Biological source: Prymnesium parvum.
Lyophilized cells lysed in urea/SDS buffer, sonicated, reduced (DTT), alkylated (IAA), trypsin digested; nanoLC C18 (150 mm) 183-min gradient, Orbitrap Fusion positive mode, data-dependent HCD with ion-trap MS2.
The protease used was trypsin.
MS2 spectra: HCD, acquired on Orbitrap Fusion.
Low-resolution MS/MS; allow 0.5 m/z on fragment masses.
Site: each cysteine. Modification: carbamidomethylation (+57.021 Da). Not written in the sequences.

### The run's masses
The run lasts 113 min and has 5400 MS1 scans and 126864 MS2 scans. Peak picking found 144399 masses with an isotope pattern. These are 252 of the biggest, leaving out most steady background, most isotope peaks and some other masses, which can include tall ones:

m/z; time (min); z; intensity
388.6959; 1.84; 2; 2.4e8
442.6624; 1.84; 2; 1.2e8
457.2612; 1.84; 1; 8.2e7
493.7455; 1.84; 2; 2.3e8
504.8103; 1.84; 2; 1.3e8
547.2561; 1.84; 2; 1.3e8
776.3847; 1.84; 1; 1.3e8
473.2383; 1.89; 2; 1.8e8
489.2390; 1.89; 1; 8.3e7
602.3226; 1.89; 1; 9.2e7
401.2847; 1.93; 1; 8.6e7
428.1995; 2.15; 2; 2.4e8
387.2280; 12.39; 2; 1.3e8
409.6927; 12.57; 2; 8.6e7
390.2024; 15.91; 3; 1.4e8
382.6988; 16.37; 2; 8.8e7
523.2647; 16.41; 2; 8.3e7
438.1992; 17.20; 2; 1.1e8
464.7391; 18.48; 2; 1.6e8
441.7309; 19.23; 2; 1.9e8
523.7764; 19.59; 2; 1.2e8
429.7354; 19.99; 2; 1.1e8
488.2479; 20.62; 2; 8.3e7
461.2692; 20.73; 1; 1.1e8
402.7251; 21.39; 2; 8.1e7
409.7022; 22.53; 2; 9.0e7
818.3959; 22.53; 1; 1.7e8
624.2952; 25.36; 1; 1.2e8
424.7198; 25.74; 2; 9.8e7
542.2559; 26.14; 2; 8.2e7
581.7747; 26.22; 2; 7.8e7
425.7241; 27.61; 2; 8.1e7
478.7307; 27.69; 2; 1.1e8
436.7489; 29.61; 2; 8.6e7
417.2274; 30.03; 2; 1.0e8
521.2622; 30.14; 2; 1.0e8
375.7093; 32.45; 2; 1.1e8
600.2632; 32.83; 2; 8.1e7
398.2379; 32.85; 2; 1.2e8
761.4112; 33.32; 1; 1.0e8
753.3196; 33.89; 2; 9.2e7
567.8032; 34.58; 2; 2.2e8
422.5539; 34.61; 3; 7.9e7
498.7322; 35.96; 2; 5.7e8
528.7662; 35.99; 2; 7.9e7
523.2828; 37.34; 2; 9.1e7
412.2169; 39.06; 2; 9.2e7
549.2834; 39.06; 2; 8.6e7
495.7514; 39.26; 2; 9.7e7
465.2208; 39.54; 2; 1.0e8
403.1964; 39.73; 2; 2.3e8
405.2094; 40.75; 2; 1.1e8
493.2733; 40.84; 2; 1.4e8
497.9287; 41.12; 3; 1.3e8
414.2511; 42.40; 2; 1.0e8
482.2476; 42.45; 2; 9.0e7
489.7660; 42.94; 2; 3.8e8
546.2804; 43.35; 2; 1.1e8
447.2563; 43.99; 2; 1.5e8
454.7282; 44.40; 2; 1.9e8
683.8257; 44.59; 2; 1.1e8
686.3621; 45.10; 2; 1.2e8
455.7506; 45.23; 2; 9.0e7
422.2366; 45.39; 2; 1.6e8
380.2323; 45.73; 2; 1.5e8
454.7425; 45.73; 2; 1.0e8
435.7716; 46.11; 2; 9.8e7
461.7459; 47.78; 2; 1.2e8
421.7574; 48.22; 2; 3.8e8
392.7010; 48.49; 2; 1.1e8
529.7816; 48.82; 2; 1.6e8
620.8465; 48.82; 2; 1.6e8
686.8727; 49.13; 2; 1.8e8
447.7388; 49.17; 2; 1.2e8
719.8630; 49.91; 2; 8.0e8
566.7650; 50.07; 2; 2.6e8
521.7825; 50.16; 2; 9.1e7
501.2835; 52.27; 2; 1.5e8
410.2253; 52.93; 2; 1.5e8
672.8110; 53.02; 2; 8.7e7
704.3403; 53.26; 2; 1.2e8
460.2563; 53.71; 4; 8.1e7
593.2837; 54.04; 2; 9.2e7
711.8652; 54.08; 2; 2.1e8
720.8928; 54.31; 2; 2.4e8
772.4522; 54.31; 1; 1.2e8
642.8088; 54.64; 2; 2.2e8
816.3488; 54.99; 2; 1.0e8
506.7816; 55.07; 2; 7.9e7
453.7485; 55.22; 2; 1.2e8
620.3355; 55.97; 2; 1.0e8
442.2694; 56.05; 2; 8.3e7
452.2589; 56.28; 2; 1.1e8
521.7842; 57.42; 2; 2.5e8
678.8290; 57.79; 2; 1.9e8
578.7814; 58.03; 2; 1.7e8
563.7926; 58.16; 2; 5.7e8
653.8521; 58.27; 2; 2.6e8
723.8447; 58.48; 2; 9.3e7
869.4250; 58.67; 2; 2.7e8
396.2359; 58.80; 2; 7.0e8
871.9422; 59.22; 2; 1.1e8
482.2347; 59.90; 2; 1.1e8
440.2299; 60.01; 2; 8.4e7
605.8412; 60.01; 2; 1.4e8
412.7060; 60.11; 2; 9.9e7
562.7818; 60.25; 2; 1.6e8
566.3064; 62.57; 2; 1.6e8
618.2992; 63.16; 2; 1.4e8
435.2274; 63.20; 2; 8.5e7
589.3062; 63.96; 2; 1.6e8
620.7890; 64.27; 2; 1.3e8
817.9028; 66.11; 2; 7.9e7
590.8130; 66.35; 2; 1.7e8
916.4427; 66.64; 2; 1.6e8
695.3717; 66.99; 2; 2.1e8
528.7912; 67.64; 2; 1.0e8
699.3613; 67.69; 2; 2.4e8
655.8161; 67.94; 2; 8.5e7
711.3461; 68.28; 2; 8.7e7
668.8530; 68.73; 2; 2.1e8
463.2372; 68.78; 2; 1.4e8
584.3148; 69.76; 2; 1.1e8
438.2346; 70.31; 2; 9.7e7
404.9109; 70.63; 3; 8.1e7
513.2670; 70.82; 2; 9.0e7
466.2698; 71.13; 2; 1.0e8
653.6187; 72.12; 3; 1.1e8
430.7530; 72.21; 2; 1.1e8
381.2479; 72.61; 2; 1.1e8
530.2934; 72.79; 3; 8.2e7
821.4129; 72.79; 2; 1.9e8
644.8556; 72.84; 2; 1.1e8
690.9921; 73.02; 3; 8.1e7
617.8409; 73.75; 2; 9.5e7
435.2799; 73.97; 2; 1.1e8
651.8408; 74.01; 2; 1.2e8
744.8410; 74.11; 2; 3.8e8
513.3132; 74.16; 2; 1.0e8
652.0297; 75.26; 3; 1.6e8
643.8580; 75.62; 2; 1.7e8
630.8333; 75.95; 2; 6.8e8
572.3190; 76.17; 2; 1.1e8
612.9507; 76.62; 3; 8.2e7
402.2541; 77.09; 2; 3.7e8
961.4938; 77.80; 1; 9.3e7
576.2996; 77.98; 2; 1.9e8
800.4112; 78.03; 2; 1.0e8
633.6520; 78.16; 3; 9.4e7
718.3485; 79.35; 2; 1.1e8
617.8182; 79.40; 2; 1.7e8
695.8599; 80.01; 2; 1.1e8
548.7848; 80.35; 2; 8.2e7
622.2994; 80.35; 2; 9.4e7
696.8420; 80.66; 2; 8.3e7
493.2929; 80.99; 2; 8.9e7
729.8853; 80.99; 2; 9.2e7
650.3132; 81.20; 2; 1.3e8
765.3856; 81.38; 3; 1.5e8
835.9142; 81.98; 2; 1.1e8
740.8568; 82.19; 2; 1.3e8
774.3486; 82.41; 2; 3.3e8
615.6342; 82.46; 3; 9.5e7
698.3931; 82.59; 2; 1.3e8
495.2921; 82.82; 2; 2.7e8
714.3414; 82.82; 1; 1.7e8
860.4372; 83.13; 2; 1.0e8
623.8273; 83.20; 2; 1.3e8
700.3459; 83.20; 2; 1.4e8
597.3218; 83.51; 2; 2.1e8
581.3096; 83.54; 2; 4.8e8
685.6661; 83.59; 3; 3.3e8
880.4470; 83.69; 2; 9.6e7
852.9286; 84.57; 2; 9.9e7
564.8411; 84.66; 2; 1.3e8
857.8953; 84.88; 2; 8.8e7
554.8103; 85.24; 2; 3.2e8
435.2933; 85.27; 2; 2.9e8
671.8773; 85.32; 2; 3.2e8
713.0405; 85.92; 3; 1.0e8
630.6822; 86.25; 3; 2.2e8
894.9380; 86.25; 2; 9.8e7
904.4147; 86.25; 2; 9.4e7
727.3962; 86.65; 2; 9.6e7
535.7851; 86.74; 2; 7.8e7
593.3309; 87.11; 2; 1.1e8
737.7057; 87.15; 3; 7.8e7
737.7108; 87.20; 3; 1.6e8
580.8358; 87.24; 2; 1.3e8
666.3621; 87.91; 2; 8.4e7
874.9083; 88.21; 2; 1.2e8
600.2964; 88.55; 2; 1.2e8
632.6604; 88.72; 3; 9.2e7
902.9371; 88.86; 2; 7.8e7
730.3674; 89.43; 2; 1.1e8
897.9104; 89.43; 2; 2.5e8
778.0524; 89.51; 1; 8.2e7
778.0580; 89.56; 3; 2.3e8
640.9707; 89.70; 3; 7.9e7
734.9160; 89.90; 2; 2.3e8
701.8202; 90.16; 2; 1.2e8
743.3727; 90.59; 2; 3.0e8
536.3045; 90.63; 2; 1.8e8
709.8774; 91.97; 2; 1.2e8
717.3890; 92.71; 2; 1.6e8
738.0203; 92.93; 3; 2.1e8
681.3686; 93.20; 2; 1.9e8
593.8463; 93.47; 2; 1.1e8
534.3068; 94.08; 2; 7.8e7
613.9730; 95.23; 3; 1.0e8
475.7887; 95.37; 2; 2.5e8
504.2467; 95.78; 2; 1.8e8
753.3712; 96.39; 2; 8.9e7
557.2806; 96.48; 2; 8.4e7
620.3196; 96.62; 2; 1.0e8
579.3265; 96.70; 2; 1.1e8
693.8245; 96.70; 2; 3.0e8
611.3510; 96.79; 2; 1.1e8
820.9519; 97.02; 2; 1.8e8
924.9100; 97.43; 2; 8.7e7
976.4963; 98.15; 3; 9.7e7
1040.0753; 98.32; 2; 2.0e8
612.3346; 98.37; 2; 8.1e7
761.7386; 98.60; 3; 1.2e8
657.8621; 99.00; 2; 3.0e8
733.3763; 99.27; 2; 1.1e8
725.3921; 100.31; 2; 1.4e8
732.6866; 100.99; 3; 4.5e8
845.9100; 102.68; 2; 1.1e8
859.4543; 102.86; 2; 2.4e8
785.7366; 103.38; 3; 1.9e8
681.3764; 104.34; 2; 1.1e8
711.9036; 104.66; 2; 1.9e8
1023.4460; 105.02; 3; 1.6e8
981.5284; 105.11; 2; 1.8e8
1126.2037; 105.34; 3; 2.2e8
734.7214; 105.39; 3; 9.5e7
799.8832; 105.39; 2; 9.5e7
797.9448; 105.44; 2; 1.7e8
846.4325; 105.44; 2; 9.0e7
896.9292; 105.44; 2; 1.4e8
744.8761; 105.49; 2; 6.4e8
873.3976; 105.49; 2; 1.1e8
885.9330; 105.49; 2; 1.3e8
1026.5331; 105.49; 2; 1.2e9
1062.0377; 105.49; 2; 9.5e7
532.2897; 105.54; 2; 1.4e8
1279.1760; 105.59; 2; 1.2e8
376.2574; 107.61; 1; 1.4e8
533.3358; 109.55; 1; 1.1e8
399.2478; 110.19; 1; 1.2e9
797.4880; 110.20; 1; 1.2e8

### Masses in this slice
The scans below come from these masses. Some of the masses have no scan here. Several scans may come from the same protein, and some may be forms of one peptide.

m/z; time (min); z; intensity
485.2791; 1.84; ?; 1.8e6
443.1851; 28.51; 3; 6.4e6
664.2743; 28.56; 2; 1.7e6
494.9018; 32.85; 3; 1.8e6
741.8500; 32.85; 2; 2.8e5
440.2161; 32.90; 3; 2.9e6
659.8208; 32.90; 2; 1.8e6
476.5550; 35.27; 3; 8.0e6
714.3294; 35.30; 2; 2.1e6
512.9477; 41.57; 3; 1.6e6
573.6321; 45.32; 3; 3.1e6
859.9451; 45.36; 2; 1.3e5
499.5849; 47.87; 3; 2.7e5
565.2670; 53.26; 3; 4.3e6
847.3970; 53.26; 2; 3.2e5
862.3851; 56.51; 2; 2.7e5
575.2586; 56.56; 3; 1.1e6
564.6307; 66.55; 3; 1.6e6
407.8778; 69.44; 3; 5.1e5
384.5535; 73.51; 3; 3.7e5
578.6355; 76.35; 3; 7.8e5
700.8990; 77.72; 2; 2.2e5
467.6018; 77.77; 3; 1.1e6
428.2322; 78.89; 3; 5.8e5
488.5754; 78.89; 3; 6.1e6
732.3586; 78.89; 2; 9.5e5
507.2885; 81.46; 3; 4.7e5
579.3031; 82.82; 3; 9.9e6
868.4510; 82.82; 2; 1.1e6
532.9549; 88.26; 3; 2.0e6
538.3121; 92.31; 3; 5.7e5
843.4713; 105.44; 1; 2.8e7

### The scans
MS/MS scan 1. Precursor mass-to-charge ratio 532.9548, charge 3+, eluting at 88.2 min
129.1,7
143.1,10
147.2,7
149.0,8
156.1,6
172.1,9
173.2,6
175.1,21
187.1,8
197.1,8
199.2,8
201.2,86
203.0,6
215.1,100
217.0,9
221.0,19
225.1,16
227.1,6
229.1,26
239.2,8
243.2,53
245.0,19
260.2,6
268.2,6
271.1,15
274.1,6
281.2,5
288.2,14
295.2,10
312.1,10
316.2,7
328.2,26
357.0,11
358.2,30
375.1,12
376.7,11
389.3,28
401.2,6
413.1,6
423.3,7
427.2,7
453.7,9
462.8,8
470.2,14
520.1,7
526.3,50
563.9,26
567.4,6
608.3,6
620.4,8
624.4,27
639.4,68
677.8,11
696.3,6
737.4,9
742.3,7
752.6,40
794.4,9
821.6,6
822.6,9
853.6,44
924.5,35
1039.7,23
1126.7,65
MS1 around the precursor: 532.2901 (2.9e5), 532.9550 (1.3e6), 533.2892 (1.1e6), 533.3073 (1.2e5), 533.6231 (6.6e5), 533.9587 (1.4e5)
Top candidate: LEDISDATILHTLR 99%
Source protein: Myosin motor domain-containing protein (AB1Y20_010655, A0AB34IPD0)
Ions assigned: 175.1 [y1], 288.2 [y2], 389.3 [y3], 526.3 [y4], 639.4 [y5], 752.6 [y6], 853.6 [y7], 427.2 [y7++], 924.5 [y8], 462.8 [y8++], 1039.7 [y9], 1126.7 [y10], 563.9 [y10++], 620.4 [y11++], 677.8 [y12++], 742.3 [y13++], 243.2 [b2], 358.2 [b3], 423.3 [b8++], 225.1 [b2-H2O], 215.1 [a2]

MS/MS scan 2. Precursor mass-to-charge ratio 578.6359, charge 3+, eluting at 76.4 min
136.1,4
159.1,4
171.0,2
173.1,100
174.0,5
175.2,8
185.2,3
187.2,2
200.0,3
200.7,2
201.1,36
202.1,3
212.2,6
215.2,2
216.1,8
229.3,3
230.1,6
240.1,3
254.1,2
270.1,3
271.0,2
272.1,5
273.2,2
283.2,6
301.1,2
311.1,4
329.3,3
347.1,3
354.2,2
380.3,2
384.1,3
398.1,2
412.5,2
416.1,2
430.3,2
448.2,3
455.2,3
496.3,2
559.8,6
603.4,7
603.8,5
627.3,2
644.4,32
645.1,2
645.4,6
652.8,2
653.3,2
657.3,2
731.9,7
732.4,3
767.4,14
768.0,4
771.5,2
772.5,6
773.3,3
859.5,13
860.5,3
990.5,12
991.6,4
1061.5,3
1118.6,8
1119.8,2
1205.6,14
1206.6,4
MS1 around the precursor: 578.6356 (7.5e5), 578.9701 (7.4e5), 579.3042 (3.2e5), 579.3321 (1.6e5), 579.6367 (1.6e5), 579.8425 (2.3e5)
Top candidate: SLAGTVSGAMSKPVAMAR 99%
Source protein: CBS domain-containing protein (AB1Y20_010711, A0AB34IRJ3)
Ions assigned: 175.2 [y1], 448.2 [y4], 644.4 [y6], 772.5 [y7], 859.5 [y8], 990.5 [y9], 1061.5 [y10], 1118.6 [y11], 559.8 [y11++], 1205.6 [y12], 603.4 [y12++], 731.9 [y15++], 767.4 [y16++], 201.1 [b2], 272.1 [b3], 329.3 [b4], 627.3 [y6-NH3], 254.1 [b3-H2O], 311.1 [b4-H2O], 173.1 [a2], 773.3 [y7 isotope], 860.5 [y8 isotope], 991.6 [y9 isotope], 1206.6 [y12 isotope]

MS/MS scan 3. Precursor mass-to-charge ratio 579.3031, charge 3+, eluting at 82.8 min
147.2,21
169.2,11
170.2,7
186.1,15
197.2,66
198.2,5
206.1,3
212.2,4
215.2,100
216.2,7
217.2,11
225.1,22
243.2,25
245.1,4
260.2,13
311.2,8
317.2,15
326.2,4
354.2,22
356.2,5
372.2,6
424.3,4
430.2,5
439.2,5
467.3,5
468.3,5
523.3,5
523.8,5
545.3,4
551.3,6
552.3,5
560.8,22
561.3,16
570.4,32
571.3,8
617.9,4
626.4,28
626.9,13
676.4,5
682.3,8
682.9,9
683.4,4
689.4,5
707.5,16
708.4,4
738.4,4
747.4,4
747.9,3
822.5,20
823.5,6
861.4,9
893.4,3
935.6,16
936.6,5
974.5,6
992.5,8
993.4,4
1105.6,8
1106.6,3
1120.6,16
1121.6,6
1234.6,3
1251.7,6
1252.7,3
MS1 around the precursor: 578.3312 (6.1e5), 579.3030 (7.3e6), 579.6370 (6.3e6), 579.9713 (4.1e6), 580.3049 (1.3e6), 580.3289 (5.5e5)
Top candidate: EIEIMGQIDHPNVIK 99%
Source protein: Protein kinase domain-containing protein (AB1Y20_015708, A0AB34K279)
Ions assigned: 147.2 [y1], 260.2 [y2], 570.4 [y5], 707.5 [y6], 822.5 [y7], 935.6 [y8], 1120.6 [y10], 560.8 [y10++], 1251.7 [y11], 626.4 [y11++], 682.9 [y12++], 747.4 [y13++], 243.2 [b2], 372.2 [b3], 523.3 [y9-H2O++], 225.1 [b2-H2O], 354.2 [b3-H2O], 467.3 [b4-H2O], 215.2 [a2], 571.3 [y5 isotope], 708.4 [y6 isotope], 823.5 [y7 isotope], 936.6 [y8 isotope], 1121.6 [y10 isotope], 1252.7 [y11 isotope]

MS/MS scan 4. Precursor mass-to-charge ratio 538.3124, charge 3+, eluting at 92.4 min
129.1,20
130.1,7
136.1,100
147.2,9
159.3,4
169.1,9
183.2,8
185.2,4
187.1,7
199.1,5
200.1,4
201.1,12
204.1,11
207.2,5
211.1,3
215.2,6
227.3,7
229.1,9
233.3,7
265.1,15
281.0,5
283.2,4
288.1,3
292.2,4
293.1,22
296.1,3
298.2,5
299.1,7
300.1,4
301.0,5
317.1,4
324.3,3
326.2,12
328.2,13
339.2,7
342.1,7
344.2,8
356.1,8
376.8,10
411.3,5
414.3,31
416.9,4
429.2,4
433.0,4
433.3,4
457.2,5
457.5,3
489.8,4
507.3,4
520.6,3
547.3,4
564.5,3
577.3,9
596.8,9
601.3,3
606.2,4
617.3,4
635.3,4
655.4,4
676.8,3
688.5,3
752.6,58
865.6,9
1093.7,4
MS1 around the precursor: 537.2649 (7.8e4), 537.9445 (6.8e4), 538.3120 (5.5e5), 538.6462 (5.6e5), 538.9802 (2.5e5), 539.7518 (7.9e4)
Top candidate: GAYEVDLLPLKPIGK 99%
Source protein: Guanylate kinase-like domain-containing protein (AB1Y20_013021, A0AB34IK85)
Ions assigned: 147.2 [y1], 204.1 [y2], 414.3 [y4], 655.4 [y6], 328.2 [y6++], 752.6 [y7], 376.8 [y7++], 865.6 [y8], 433.3 [y8++], 1093.7 [y10], 547.3 [y10++], 596.8 [y11++], 129.1 [b2], 292.2 [b3], 635.3 [b6], 187.1 [y2-NH3], 617.3 [b6-H2O], 136.1 [Y immonium]

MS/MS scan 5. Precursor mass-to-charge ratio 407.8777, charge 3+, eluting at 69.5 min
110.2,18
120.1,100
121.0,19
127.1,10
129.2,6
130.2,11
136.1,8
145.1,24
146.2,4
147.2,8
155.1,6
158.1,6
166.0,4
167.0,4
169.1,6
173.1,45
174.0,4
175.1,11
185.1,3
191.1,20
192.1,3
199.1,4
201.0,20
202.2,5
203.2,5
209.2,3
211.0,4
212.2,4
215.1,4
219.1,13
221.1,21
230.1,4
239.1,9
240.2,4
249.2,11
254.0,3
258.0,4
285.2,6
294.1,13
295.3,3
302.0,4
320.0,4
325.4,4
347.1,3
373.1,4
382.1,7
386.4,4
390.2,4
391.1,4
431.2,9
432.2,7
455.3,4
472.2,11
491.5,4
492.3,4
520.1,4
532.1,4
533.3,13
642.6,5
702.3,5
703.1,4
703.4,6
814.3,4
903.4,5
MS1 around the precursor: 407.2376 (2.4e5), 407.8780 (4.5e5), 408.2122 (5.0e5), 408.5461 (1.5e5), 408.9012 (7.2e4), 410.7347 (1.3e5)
Top candidate: ATFAEAVTHFK 99%
Source protein: Regulator of microtubule dynamics protein 1 (AB1Y20_009021, A0AB34K4I3)
Ions assigned: 147.2 [y1], 294.1 [y2], 431.2 [y3], 702.3 [y6], 173.1 [b2], 320.0 [b3], 391.1 [b4], 520.1 [b5], 130.2 [y1-NH3], 155.1 [b2-H2O], 373.1 [b4-H2O], 145.1 [a2], 110.2 [H immonium], 120.1 [F immonium]

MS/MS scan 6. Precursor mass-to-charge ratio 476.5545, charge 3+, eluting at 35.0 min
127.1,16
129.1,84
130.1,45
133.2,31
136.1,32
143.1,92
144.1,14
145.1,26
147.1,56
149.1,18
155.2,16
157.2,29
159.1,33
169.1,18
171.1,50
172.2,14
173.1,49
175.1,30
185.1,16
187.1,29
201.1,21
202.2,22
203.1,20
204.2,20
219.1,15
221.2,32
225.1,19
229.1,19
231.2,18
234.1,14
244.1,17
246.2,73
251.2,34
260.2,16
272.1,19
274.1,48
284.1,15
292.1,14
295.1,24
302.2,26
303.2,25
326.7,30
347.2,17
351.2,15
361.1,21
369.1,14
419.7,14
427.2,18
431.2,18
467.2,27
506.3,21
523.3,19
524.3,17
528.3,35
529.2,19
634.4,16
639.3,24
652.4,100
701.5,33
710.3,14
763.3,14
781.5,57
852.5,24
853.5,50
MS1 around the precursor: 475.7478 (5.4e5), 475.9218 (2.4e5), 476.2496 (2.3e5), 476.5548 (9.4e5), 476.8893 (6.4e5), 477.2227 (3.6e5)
Top candidate: DGECISNPGHTLK 99%
Source protein: ShKT domain-containing protein (AB1Y20_010548, A0AB34IRD8)
Ions assigned: 147.1 [y1], 260.2 [y2], 652.4 [y6], 326.7 [y6++], 853.5 [y8], 427.2 [y8++], 173.1 [b2], 302.2 [b3], 129.1 [y1-H2O], 284.1 [b3-H2O], 145.1 [a2], 274.1 [a3]

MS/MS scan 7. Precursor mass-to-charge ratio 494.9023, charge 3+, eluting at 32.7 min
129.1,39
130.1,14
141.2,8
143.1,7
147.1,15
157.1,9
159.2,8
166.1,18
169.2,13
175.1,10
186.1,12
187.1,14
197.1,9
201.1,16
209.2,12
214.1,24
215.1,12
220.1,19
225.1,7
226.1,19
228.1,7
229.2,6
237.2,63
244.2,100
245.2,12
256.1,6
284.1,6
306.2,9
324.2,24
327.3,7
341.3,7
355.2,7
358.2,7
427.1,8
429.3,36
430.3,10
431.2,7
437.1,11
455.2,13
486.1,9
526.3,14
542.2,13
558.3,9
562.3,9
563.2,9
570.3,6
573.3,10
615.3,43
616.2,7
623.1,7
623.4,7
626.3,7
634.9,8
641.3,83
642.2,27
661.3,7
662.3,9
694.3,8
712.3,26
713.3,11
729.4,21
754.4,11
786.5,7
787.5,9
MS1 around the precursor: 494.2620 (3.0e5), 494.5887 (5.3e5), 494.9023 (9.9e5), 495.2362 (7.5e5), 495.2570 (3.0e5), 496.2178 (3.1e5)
Top candidate: VHSMADINGEGQPK 99%
Source protein: AMP-dependent synthetase/ligase domain-containing protein (AB1Y20_017771, A0AB34JMP8)
Ions assigned: 147.1 [y1], 244.2 [y2], 429.3 [y4], 558.3 [y5], 615.3 [y6], 729.4 [y7], 237.2 [b2], 324.2 [b3], 455.2 [b4], 228.1 [b4++], 526.3 [b5], 641.3 [b6], 754.4 [b7], 129.1 [y1-H2O], 226.1 [y2-H2O], 355.2 [y3-NH3], 712.3 [y7-NH3], 623.4 [b6-H2O], 209.2 [a2], 430.3 [y4 isotope], 616.2 [y6 isotope], 642.2 [b6 isotope], 713.3 [y7-NH3 isotope]

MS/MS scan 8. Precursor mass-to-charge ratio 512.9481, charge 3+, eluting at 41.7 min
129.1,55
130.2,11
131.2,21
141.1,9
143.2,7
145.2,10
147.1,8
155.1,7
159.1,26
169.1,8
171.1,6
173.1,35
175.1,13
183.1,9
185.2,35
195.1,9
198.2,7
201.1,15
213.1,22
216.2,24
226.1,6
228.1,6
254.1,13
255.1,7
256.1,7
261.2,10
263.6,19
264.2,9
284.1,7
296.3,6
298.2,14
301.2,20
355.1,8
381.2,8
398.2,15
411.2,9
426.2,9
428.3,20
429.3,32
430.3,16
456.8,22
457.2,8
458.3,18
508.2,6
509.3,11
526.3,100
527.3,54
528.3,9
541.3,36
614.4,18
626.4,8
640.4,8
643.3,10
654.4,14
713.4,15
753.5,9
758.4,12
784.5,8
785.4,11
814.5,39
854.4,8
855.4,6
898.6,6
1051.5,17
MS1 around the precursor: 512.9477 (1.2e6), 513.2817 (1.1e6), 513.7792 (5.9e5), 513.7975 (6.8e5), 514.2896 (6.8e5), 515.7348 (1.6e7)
Top candidate: ASLSKPAELNPPANK 99%
Source protein: Nucleoside-diphosphate kinase (AB1Y20_009877, A0AB34K7T1)
Ions assigned: 147.1 [y1], 261.2 [y2], 429.3 [y4], 526.3 [y5], 263.6 [y5++], 640.4 [y6], 753.5 [y7], 159.1 [b2], 784.5 [b8], 129.1 [y1-H2O], 411.2 [y4-H2O], 508.2 [y5-H2O], 509.3 [y5-NH3], 141.1 [b2-H2O], 254.1 [b3-H2O], 131.2 [a2 or y2++]

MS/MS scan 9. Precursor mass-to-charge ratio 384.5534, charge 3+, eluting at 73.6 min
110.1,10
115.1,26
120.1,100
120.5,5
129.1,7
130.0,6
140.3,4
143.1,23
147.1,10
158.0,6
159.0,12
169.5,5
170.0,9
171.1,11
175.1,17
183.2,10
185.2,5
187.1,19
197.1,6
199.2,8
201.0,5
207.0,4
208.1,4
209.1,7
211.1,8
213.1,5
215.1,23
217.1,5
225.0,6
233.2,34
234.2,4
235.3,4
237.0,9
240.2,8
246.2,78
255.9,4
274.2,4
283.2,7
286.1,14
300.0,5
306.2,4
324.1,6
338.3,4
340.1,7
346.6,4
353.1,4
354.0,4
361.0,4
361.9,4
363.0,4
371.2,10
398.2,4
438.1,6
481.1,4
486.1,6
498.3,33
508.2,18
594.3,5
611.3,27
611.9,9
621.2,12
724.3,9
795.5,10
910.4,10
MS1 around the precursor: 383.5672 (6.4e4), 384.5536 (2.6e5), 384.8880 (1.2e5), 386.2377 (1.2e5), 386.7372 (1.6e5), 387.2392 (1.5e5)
Top candidate: AAVDALLSHVR 99%
Source protein: Hemimethylated DNA-binding domain-containing protein (AB1Y20_008864, A0AB34IVS4)
Ions assigned: 175.1 [y1], 274.2 [y2], 498.3 [y4], 611.3 [y5], 306.2 [y5++], 724.3 [y6], 795.5 [y7], 398.2 [y7++], 910.4 [y8], 143.1 [b2], 215.1 [b5++], 371.2 [b8++], 158.0 [y1-NH3], 594.3 [y5-NH3], 115.1 [a2], 110.1 [H immonium]

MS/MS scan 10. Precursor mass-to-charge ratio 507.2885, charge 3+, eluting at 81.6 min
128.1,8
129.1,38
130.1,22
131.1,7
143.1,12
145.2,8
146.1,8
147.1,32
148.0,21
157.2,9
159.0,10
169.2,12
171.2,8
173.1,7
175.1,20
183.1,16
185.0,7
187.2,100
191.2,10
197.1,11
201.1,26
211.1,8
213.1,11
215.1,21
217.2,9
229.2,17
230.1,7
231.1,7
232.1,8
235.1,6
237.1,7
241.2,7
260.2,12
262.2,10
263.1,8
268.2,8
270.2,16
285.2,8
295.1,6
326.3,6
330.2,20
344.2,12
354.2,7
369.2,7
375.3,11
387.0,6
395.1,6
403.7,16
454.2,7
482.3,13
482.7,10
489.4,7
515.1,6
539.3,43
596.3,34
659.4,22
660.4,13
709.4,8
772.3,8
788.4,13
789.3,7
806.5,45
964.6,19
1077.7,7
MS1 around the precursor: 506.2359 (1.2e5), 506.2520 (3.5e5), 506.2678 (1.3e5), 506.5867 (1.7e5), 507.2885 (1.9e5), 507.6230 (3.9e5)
Top candidate: TIEVLGTPINGLHR 99%
Source protein: TIR domain-containing protein (AB1Y20_005630, A0AB34J4V3)
Ions assigned: 175.1 [y1], 213.1 [y3++], 482.3 [y4], 596.3 [y5], 709.4 [y6], 806.5 [y7], 403.7 [y7++], 964.6 [y9], 482.7 [y9++], 1077.7 [y10], 539.3 [y10++], 215.1 [b2], 344.2 [b3], 295.1 [y2-NH3], 197.1 [b2-H2O], 187.2 [a2]

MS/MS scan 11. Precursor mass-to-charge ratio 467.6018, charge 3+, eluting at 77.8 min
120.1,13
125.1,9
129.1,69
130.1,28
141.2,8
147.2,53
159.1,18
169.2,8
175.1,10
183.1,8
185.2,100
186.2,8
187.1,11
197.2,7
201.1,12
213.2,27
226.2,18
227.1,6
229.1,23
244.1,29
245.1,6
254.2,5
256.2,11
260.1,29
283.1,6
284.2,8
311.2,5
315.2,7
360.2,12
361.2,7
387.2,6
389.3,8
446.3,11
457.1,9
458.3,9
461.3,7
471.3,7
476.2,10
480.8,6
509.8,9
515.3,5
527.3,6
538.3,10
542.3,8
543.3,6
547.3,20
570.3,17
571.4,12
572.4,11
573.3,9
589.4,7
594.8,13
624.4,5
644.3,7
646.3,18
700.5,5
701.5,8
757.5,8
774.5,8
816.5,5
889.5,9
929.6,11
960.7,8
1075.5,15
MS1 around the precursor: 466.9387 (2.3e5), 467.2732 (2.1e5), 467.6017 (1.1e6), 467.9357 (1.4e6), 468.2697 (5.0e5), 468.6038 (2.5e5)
Top candidate: LVLDADKVASEIK 99%
Source protein: PX domain-containing protein (AB1Y20_005822, A0AB34J425)
Ions assigned: 147.2 [y1], 260.1 [y2], 389.3 [y3], 476.2 [y4], 547.3 [y5], 646.3 [y6], 774.5 [y7], 889.5 [y8], 480.8 [y9++], 1075.5 [y10], 538.3 [y10++], 594.8 [y11++], 644.3 [y12++], 213.2 [b2], 129.1 [y1-H2O], 757.5 [y7-NH3], 185.2 [a2]

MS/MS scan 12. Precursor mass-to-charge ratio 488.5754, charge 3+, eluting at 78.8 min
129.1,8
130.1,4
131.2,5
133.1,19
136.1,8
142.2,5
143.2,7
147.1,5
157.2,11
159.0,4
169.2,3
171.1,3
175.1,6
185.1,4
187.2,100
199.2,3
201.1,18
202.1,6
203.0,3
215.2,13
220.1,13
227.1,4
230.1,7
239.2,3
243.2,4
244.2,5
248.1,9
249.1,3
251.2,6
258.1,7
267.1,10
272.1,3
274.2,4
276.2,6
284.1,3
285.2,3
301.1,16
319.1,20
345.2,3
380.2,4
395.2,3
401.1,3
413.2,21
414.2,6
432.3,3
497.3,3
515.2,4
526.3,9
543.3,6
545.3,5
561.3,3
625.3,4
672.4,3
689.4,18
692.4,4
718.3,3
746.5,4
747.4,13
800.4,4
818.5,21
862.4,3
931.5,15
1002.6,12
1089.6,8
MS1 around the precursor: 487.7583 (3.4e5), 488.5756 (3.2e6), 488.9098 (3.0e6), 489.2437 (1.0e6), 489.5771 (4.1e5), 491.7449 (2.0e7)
Top candidate: TLCSALEYLHEK 99%
Source protein: Protein kinase domain-containing protein (AB1Y20_015708, A0AB34K279)
Ions assigned: 147.1 [y1], 276.2 [y2], 413.2 [y3], 526.3 [y4], 689.4 [y5], 345.2 [y5++], 818.5 [y6], 931.5 [y7], 1002.6 [y8], 1089.6 [y9], 545.3 [y9++], 625.3 [y10++], 215.2 [b2], 267.1 [b5++], 800.4 [y6-H2O], 515.2 [b5-H2O], 187.2 [a2], 747.4 [a7], 136.1 [Y immonium], 414.2 [y3 isotope]

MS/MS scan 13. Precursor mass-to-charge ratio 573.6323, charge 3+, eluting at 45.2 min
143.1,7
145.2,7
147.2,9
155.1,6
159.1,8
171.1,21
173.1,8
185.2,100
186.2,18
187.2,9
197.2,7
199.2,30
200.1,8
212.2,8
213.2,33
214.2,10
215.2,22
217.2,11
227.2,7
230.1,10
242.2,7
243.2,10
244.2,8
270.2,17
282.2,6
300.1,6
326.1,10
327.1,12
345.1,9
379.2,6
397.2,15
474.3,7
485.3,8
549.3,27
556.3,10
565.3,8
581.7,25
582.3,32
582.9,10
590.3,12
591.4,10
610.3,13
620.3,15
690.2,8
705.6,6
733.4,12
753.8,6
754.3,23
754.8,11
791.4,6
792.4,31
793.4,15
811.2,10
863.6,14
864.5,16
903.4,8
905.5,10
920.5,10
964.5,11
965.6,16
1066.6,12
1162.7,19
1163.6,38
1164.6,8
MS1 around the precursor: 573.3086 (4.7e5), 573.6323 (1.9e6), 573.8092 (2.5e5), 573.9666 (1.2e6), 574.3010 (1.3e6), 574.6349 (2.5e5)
Top candidate: VLGATDPTTASDSSLRK 99%
Source protein: Nucleoside-diphosphate kinase (AB1Y20_009877, A0AB34K7T1)
Ions assigned: 147.2 [y1], 590.3 [y5], 705.6 [y6], 792.4 [y7], 863.6 [y8], 964.5 [y9], 1162.7 [y11], 581.7 [y11++], 690.2 [y13++], 754.3 [y15++], 213.2 [b2], 270.2 [b3], 565.3 [b12++], 485.3 [y4-H2O], 556.3 [b12-H2O++], 185.2 [a2], 242.2 [a3], 793.4 [y7 isotope]

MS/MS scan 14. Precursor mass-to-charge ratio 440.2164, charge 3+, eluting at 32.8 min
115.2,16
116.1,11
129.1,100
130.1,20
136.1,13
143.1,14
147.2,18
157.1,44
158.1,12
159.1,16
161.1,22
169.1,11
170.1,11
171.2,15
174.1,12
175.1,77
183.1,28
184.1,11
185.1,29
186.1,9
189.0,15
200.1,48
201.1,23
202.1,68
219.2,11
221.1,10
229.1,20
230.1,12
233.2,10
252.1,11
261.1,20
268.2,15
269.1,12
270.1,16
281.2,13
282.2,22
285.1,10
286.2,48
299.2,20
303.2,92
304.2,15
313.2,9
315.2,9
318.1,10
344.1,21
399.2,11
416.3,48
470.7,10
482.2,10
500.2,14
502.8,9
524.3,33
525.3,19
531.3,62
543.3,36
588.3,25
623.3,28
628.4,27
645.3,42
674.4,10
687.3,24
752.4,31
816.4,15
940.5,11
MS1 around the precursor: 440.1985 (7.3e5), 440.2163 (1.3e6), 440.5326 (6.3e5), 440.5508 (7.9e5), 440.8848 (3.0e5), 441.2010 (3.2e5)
Top candidate: AKVEDMNDIQR 99%
Source protein: Protein kinase domain-containing protein (AB1Y20_015708, A0AB34K279)
Ions assigned: 175.1 [y1], 303.2 [y2], 416.3 [y3], 531.3 [y4], 645.3 [y5], 200.1 [b2], 299.2 [b3], 543.3 [b5], 674.4 [b6], 157.1 [y1-H2O], 286.2 [y2-NH3], 399.2 [y3-NH3], 183.1 [b2-NH3], 281.2 [b3-H2O], 282.2 [b3-NH3]

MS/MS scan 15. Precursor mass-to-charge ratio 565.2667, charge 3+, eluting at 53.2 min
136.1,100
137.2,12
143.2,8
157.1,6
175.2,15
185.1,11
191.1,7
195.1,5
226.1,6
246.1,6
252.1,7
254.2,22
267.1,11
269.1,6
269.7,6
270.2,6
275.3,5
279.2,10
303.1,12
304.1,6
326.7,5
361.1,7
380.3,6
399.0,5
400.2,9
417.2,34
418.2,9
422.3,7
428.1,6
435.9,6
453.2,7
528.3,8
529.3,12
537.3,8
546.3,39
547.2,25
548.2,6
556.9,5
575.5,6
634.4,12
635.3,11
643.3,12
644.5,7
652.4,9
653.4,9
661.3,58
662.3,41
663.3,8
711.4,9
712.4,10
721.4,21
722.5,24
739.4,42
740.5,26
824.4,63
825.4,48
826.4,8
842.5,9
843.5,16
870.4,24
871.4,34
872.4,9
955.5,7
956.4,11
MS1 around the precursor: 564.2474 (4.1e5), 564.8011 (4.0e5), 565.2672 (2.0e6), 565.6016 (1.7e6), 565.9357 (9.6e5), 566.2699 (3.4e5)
Top candidate: PRPTLSSMYDENGAR 99%
Source protein: RRM domain-containing protein (AB1Y20_016262, A0AB34IC98)
Ions assigned: 175.2 [y1], 246.1 [y2], 303.1 [y3], 417.2 [y4], 546.3 [y5], 661.3 [y6], 824.4 [y7], 955.5 [y8], 254.2 [b2], 652.4 [b6], 326.7 [b6++], 739.4 [b7], 870.4 [b8], 435.9 [b8++], 157.1 [y1-H2O], 400.2 [y4-NH3], 528.3 [y5-H2O], 529.3 [y5-NH3], 643.3 [y6-H2O], 634.4 [b6-H2O], 226.1 [a2], 537.3 [a5], 136.1 [Y immonium], 418.2 [y4 isotope], 740.5 [b7 isotope]

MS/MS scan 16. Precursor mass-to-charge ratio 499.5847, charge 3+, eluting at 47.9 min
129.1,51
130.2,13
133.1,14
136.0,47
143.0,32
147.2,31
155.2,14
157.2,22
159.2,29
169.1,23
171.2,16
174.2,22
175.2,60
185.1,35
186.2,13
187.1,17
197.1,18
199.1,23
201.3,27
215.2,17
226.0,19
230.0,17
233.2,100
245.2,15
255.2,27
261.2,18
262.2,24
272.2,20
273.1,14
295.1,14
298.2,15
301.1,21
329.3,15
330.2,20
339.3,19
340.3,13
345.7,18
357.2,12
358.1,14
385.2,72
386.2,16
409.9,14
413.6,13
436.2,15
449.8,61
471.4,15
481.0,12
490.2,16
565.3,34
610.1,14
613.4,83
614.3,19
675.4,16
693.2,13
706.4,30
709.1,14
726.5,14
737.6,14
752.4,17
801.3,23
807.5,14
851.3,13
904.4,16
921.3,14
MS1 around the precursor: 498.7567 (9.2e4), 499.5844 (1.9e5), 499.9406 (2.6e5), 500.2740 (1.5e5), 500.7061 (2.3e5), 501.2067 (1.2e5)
Top candidate: FIESVNNKENFR 95%
Source protein: SecA DEAD-like N-terminal domain-containing protein (AB1Y20_006905, A0AB34IZQ0)
Ions assigned: 175.2 [y1], 436.2 [y3], 565.3 [y4], 693.2 [y5], 807.5 [y6], 921.3 [y7], 261.2 [b2], 345.7 [b6++], 233.2 [a2], 675.4 [y11++ or y5-H2O]

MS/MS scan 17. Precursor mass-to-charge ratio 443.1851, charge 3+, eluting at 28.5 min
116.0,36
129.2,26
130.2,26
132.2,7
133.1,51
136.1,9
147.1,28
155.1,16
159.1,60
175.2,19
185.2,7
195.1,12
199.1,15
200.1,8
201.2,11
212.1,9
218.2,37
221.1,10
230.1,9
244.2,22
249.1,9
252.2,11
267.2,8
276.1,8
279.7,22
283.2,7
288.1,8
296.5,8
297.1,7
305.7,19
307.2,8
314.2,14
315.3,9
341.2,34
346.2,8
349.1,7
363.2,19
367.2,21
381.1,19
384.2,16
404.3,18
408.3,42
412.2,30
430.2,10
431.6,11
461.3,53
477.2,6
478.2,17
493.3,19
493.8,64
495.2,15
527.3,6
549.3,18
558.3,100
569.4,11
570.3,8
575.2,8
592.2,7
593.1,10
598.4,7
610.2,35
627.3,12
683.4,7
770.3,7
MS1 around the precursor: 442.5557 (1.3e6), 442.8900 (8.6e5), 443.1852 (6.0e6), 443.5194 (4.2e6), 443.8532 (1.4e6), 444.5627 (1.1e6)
Top candidate: DQHNDCPGWAK 99%
Source protein: ShKT domain-containing protein (AB1Y20_010548, A0AB34IRD8)
Ions assigned: 147.1 [y1], 218.2 [y2], 404.3 [y3], 461.3 [y4], 558.3 [y5], 279.7 [y5++], 244.2 [b2], 381.1 [b3], 495.2 [b4], 610.2 [b5], 305.7 [b5++], 770.3 [b6], 129.2 [y1-H2O], 201.2 [y2-NH3], 363.2 [b3-H2O], 477.2 [b4-H2O], 478.2 [b4-NH3], 592.2 [b5-H2O], 159.1 [W immonium]

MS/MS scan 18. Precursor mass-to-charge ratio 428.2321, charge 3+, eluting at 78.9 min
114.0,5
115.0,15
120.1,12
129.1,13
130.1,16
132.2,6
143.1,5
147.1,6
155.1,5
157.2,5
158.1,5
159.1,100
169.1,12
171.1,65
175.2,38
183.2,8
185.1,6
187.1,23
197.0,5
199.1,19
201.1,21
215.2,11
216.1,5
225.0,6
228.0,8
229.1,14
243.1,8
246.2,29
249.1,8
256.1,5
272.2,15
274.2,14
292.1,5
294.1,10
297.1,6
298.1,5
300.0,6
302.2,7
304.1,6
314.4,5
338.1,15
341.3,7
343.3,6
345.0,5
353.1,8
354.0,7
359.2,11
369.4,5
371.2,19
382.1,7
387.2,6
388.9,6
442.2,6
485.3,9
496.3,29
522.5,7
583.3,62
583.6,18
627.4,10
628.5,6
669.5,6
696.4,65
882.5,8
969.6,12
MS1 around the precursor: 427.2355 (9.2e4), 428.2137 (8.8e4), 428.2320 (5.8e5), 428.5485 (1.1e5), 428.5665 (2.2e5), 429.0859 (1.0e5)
Top candidate: VVDSWLSHIAR 99%
Source protein: SecA DEAD-like N-terminal domain-containing protein (AB1Y20_006905, A0AB34IZQ0)
Ions assigned: 175.2 [y1], 246.2 [y2], 359.2 [y3], 496.3 [y4], 583.3 [y5], 292.1 [y5++], 696.4 [y6], 882.5 [y7], 969.6 [y8], 485.3 [y8++], 199.1 [b2], 201.1 [b4++], 294.1 [b5++], 158.1 [y1-NH3], 229.1 [y2-NH3], 341.3 [y3-H2O], 171.1 [a2], 159.1 [W immonium]

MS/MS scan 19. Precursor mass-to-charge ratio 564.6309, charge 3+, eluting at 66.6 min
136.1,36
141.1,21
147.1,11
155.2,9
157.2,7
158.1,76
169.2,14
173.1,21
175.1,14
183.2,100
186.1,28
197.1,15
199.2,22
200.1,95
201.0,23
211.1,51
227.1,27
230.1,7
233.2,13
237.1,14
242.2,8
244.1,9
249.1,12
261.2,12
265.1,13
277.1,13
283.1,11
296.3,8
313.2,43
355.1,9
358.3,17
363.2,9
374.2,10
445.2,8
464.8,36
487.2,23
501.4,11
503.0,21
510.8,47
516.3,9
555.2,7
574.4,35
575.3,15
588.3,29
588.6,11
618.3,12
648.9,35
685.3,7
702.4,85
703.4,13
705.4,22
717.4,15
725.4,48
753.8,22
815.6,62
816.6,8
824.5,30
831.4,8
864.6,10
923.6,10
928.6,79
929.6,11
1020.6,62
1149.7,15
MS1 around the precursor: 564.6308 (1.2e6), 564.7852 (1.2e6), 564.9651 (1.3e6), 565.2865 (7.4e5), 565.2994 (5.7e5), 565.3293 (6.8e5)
Top candidate: NAPLFEPVVHSTQRP 99%
Source protein: EGF-like domain-containing protein (AB1Y20_015104, A0AB34JZT0)
Ions assigned: 501.4 [y4], 588.3 [y5], 725.4 [y6], 363.2 [y6++], 824.5 [y7], 923.6 [y8], 1020.6 [y9], 510.8 [y9++], 1149.7 [y10], 648.9 [y11++], 705.4 [y12++], 753.8 [y13++], 186.1 [b2], 283.1 [b3], 242.2 [y4-H2O++], 169.2 [b2-NH3], 265.1 [b3-H2O], 158.1 [a2]

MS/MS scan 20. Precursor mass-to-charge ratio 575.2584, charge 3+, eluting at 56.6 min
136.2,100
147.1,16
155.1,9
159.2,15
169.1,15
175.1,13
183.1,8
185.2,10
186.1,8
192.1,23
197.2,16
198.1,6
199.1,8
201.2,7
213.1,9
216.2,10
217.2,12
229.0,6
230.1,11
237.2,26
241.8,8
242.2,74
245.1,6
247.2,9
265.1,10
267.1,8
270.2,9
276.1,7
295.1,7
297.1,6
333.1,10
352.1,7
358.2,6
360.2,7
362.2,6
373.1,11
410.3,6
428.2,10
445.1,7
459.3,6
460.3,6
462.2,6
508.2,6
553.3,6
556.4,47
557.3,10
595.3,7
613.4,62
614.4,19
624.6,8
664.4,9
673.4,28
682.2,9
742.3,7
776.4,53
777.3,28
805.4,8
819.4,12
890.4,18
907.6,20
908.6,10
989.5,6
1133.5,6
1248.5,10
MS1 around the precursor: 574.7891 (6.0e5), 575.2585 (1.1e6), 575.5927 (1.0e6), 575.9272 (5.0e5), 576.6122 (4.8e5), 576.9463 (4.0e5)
Top candidate: YTNPDGSVAHEGYWK 99%
Source protein: Myosin motor domain-containing protein (AB1Y20_010655, A0AB34IPD0)
Ions assigned: 147.1 [y1], 333.1 [y2], 553.3 [y4], 682.2 [y5], 819.4 [y6], 410.3 [y6++], 890.4 [y7], 989.5 [y8], 1133.5 [y10], 1248.5 [y11], 673.4 [y12++], 265.1 [b2], 247.2 [b2-H2O], 237.2 [a2], 664.4 [y12-H2O++ or y5-H2O], 136.2 [Y immonium], 159.2 [W immonium]

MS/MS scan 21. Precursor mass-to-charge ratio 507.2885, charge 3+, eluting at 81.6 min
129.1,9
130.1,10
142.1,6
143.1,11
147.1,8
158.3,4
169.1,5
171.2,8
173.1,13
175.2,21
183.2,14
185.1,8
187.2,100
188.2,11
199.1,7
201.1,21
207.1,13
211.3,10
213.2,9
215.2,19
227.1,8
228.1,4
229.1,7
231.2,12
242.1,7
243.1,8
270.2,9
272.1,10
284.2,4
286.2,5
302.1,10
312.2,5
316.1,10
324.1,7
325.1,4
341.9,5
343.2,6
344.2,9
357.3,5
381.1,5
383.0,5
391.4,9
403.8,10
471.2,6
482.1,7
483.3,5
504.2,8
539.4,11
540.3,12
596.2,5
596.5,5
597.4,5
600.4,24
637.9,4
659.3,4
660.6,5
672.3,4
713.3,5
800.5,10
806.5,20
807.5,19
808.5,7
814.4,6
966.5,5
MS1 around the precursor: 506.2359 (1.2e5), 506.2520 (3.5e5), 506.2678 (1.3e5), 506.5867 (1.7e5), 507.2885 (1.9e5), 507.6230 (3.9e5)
Same precursor as scan 10 and at about the same time. Recurring here: scan 10's b2, b3, y1, y7 and y7++.
Top candidate: TIEVLGTPINGLHR 99%
Source protein: TIR domain-containing protein (AB1Y20_005630, A0AB34J4V3)
Ions assigned: 175.2 [y1], 312.2 [y2], 806.5 [y7], 403.8 [y7++], 215.2 [b2], 344.2 [b3], 187.2 [a2], 316.1 [a3], 539.4 [y10++ or b11-H2O++]

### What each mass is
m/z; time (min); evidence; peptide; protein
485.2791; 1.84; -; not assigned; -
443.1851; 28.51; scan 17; DQHNDCPGWAK; ShKT domain-containing protein (A0AB34IRD8)
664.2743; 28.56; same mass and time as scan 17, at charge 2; DQHNDCPGWAK; ShKT domain-containing protein (A0AB34IRD8)
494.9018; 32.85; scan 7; VHSMADINGEGQPK; AMP-dependent synthetase/ligase domain-containing protein (A0AB34JMP8)
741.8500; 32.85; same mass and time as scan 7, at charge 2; VHSMADINGEGQPK; AMP-dependent synthetase/ligase domain-containing protein (A0AB34JMP8)
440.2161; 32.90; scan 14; AKVEDMNDIQR; Protein kinase domain-containing protein (A0AB34K279)
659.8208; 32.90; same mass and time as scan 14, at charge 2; AKVEDMNDIQR; Protein kinase domain-containing protein (A0AB34K279)
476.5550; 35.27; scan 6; DGECISNPGHTLK; ShKT domain-containing protein (A0AB34IRD8)
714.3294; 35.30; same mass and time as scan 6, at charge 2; DGECISNPGHTLK; ShKT domain-containing protein (A0AB34IRD8)
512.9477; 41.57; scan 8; ASLSKPAELNPPANK; Nucleoside-diphosphate kinase (A0AB34K7T1)
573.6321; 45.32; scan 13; VLGATDPTTASDSSLRK; Nucleoside-diphosphate kinase (A0AB34K7T1)
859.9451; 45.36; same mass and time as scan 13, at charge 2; VLGATDPTTASDSSLRK; Nucleoside-diphosphate kinase (A0AB34K7T1)
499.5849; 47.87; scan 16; FIESVNNKENFR; SecA DEAD-like N-terminal domain-containing protein (A0AB34IZQ0)
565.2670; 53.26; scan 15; PRPTLSSMYDENGAR; RRM domain-containing protein (A0AB34IC98)
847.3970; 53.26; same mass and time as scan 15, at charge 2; PRPTLSSMYDENGAR; RRM domain-containing protein (A0AB34IC98)
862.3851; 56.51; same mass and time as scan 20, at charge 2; YTNPDGSVAHEGYWK; Myosin motor domain-containing protein (A0AB34IPD0)
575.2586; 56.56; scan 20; YTNPDGSVAHEGYWK; Myosin motor domain-containing protein (A0AB34IPD0)
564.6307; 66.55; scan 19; NAPLFEPVVHSTQRP; EGF-like domain-containing protein (A0AB34JZT0)
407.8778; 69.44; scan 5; ATFAEAVTHFK; Regulator of microtubule dynamics protein 1 (A0AB34K4I3)
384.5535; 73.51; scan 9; AAVDALLSHVR; Hemimethylated DNA-binding domain-containing protein (A0AB34IVS4)
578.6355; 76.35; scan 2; SLAGTVSGAMSKPVAMAR; CBS domain-containing protein (A0AB34IRJ3)
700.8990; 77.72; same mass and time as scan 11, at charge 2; LVLDADKVASEIK; PX domain-containing protein (A0AB34J425)
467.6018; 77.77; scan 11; LVLDADKVASEIK; PX domain-containing protein (A0AB34J425)
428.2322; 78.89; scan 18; VVDSWLSHIAR; SecA DEAD-like N-terminal domain-containing protein (A0AB34IZQ0)
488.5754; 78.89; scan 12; TLCSALEYLHEK; Protein kinase domain-containing protein (A0AB34K279)
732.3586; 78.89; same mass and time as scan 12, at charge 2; TLCSALEYLHEK; Protein kinase domain-containing protein (A0AB34K279)
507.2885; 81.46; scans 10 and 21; TIEVLGTPINGLHR; TIR domain-containing protein (A0AB34J4V3)
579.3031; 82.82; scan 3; EIEIMGQIDHPNVIK; Protein kinase domain-containing protein (A0AB34K279)
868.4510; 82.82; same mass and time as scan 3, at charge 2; EIEIMGQIDHPNVIK; Protein kinase domain-containing protein (A0AB34K279)
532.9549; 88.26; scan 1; LEDISDATILHTLR; Myosin motor domain-containing protein (A0AB34IPD0)
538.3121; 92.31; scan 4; GAYEVDLLPLKPIGK; Guanylate kinase-like domain-containing protein (A0AB34IK85)
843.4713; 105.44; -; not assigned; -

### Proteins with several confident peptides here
- Scans 1 and 20: 2 peptides of Myosin motor domain-containing protein (AB1Y20_010655, A0AB34IPD0). These scans cover residues 76-89 and 1044-1058 of its 1067 residues.
- Scans 3, 12 and 14: 3 peptides of Protein kinase domain-containing protein (AB1Y20_015708, A0AB34K279). These scans cover residues 47-72 and 116-127 of its 312 residues.
- Scans 6 and 17: 2 peptides of ShKT domain-containing protein (AB1Y20_010548, A0AB34IRD8). These scans cover residues 141-164 of its 271 residues.
- Scans 8 and 13: 2 peptides of Nucleoside-diphosphate kinase (AB1Y20_009877, A0AB34K7T1). These scans cover residues 87-103 and 272-286 of its 375 residues.
- Scans 16 and 18: 2 peptides of SecA DEAD-like N-terminal domain-containing protein (AB1Y20_006905, A0AB34IZQ0). These scans cover residues 889-899 and 1490-1501 of its 2180 residues.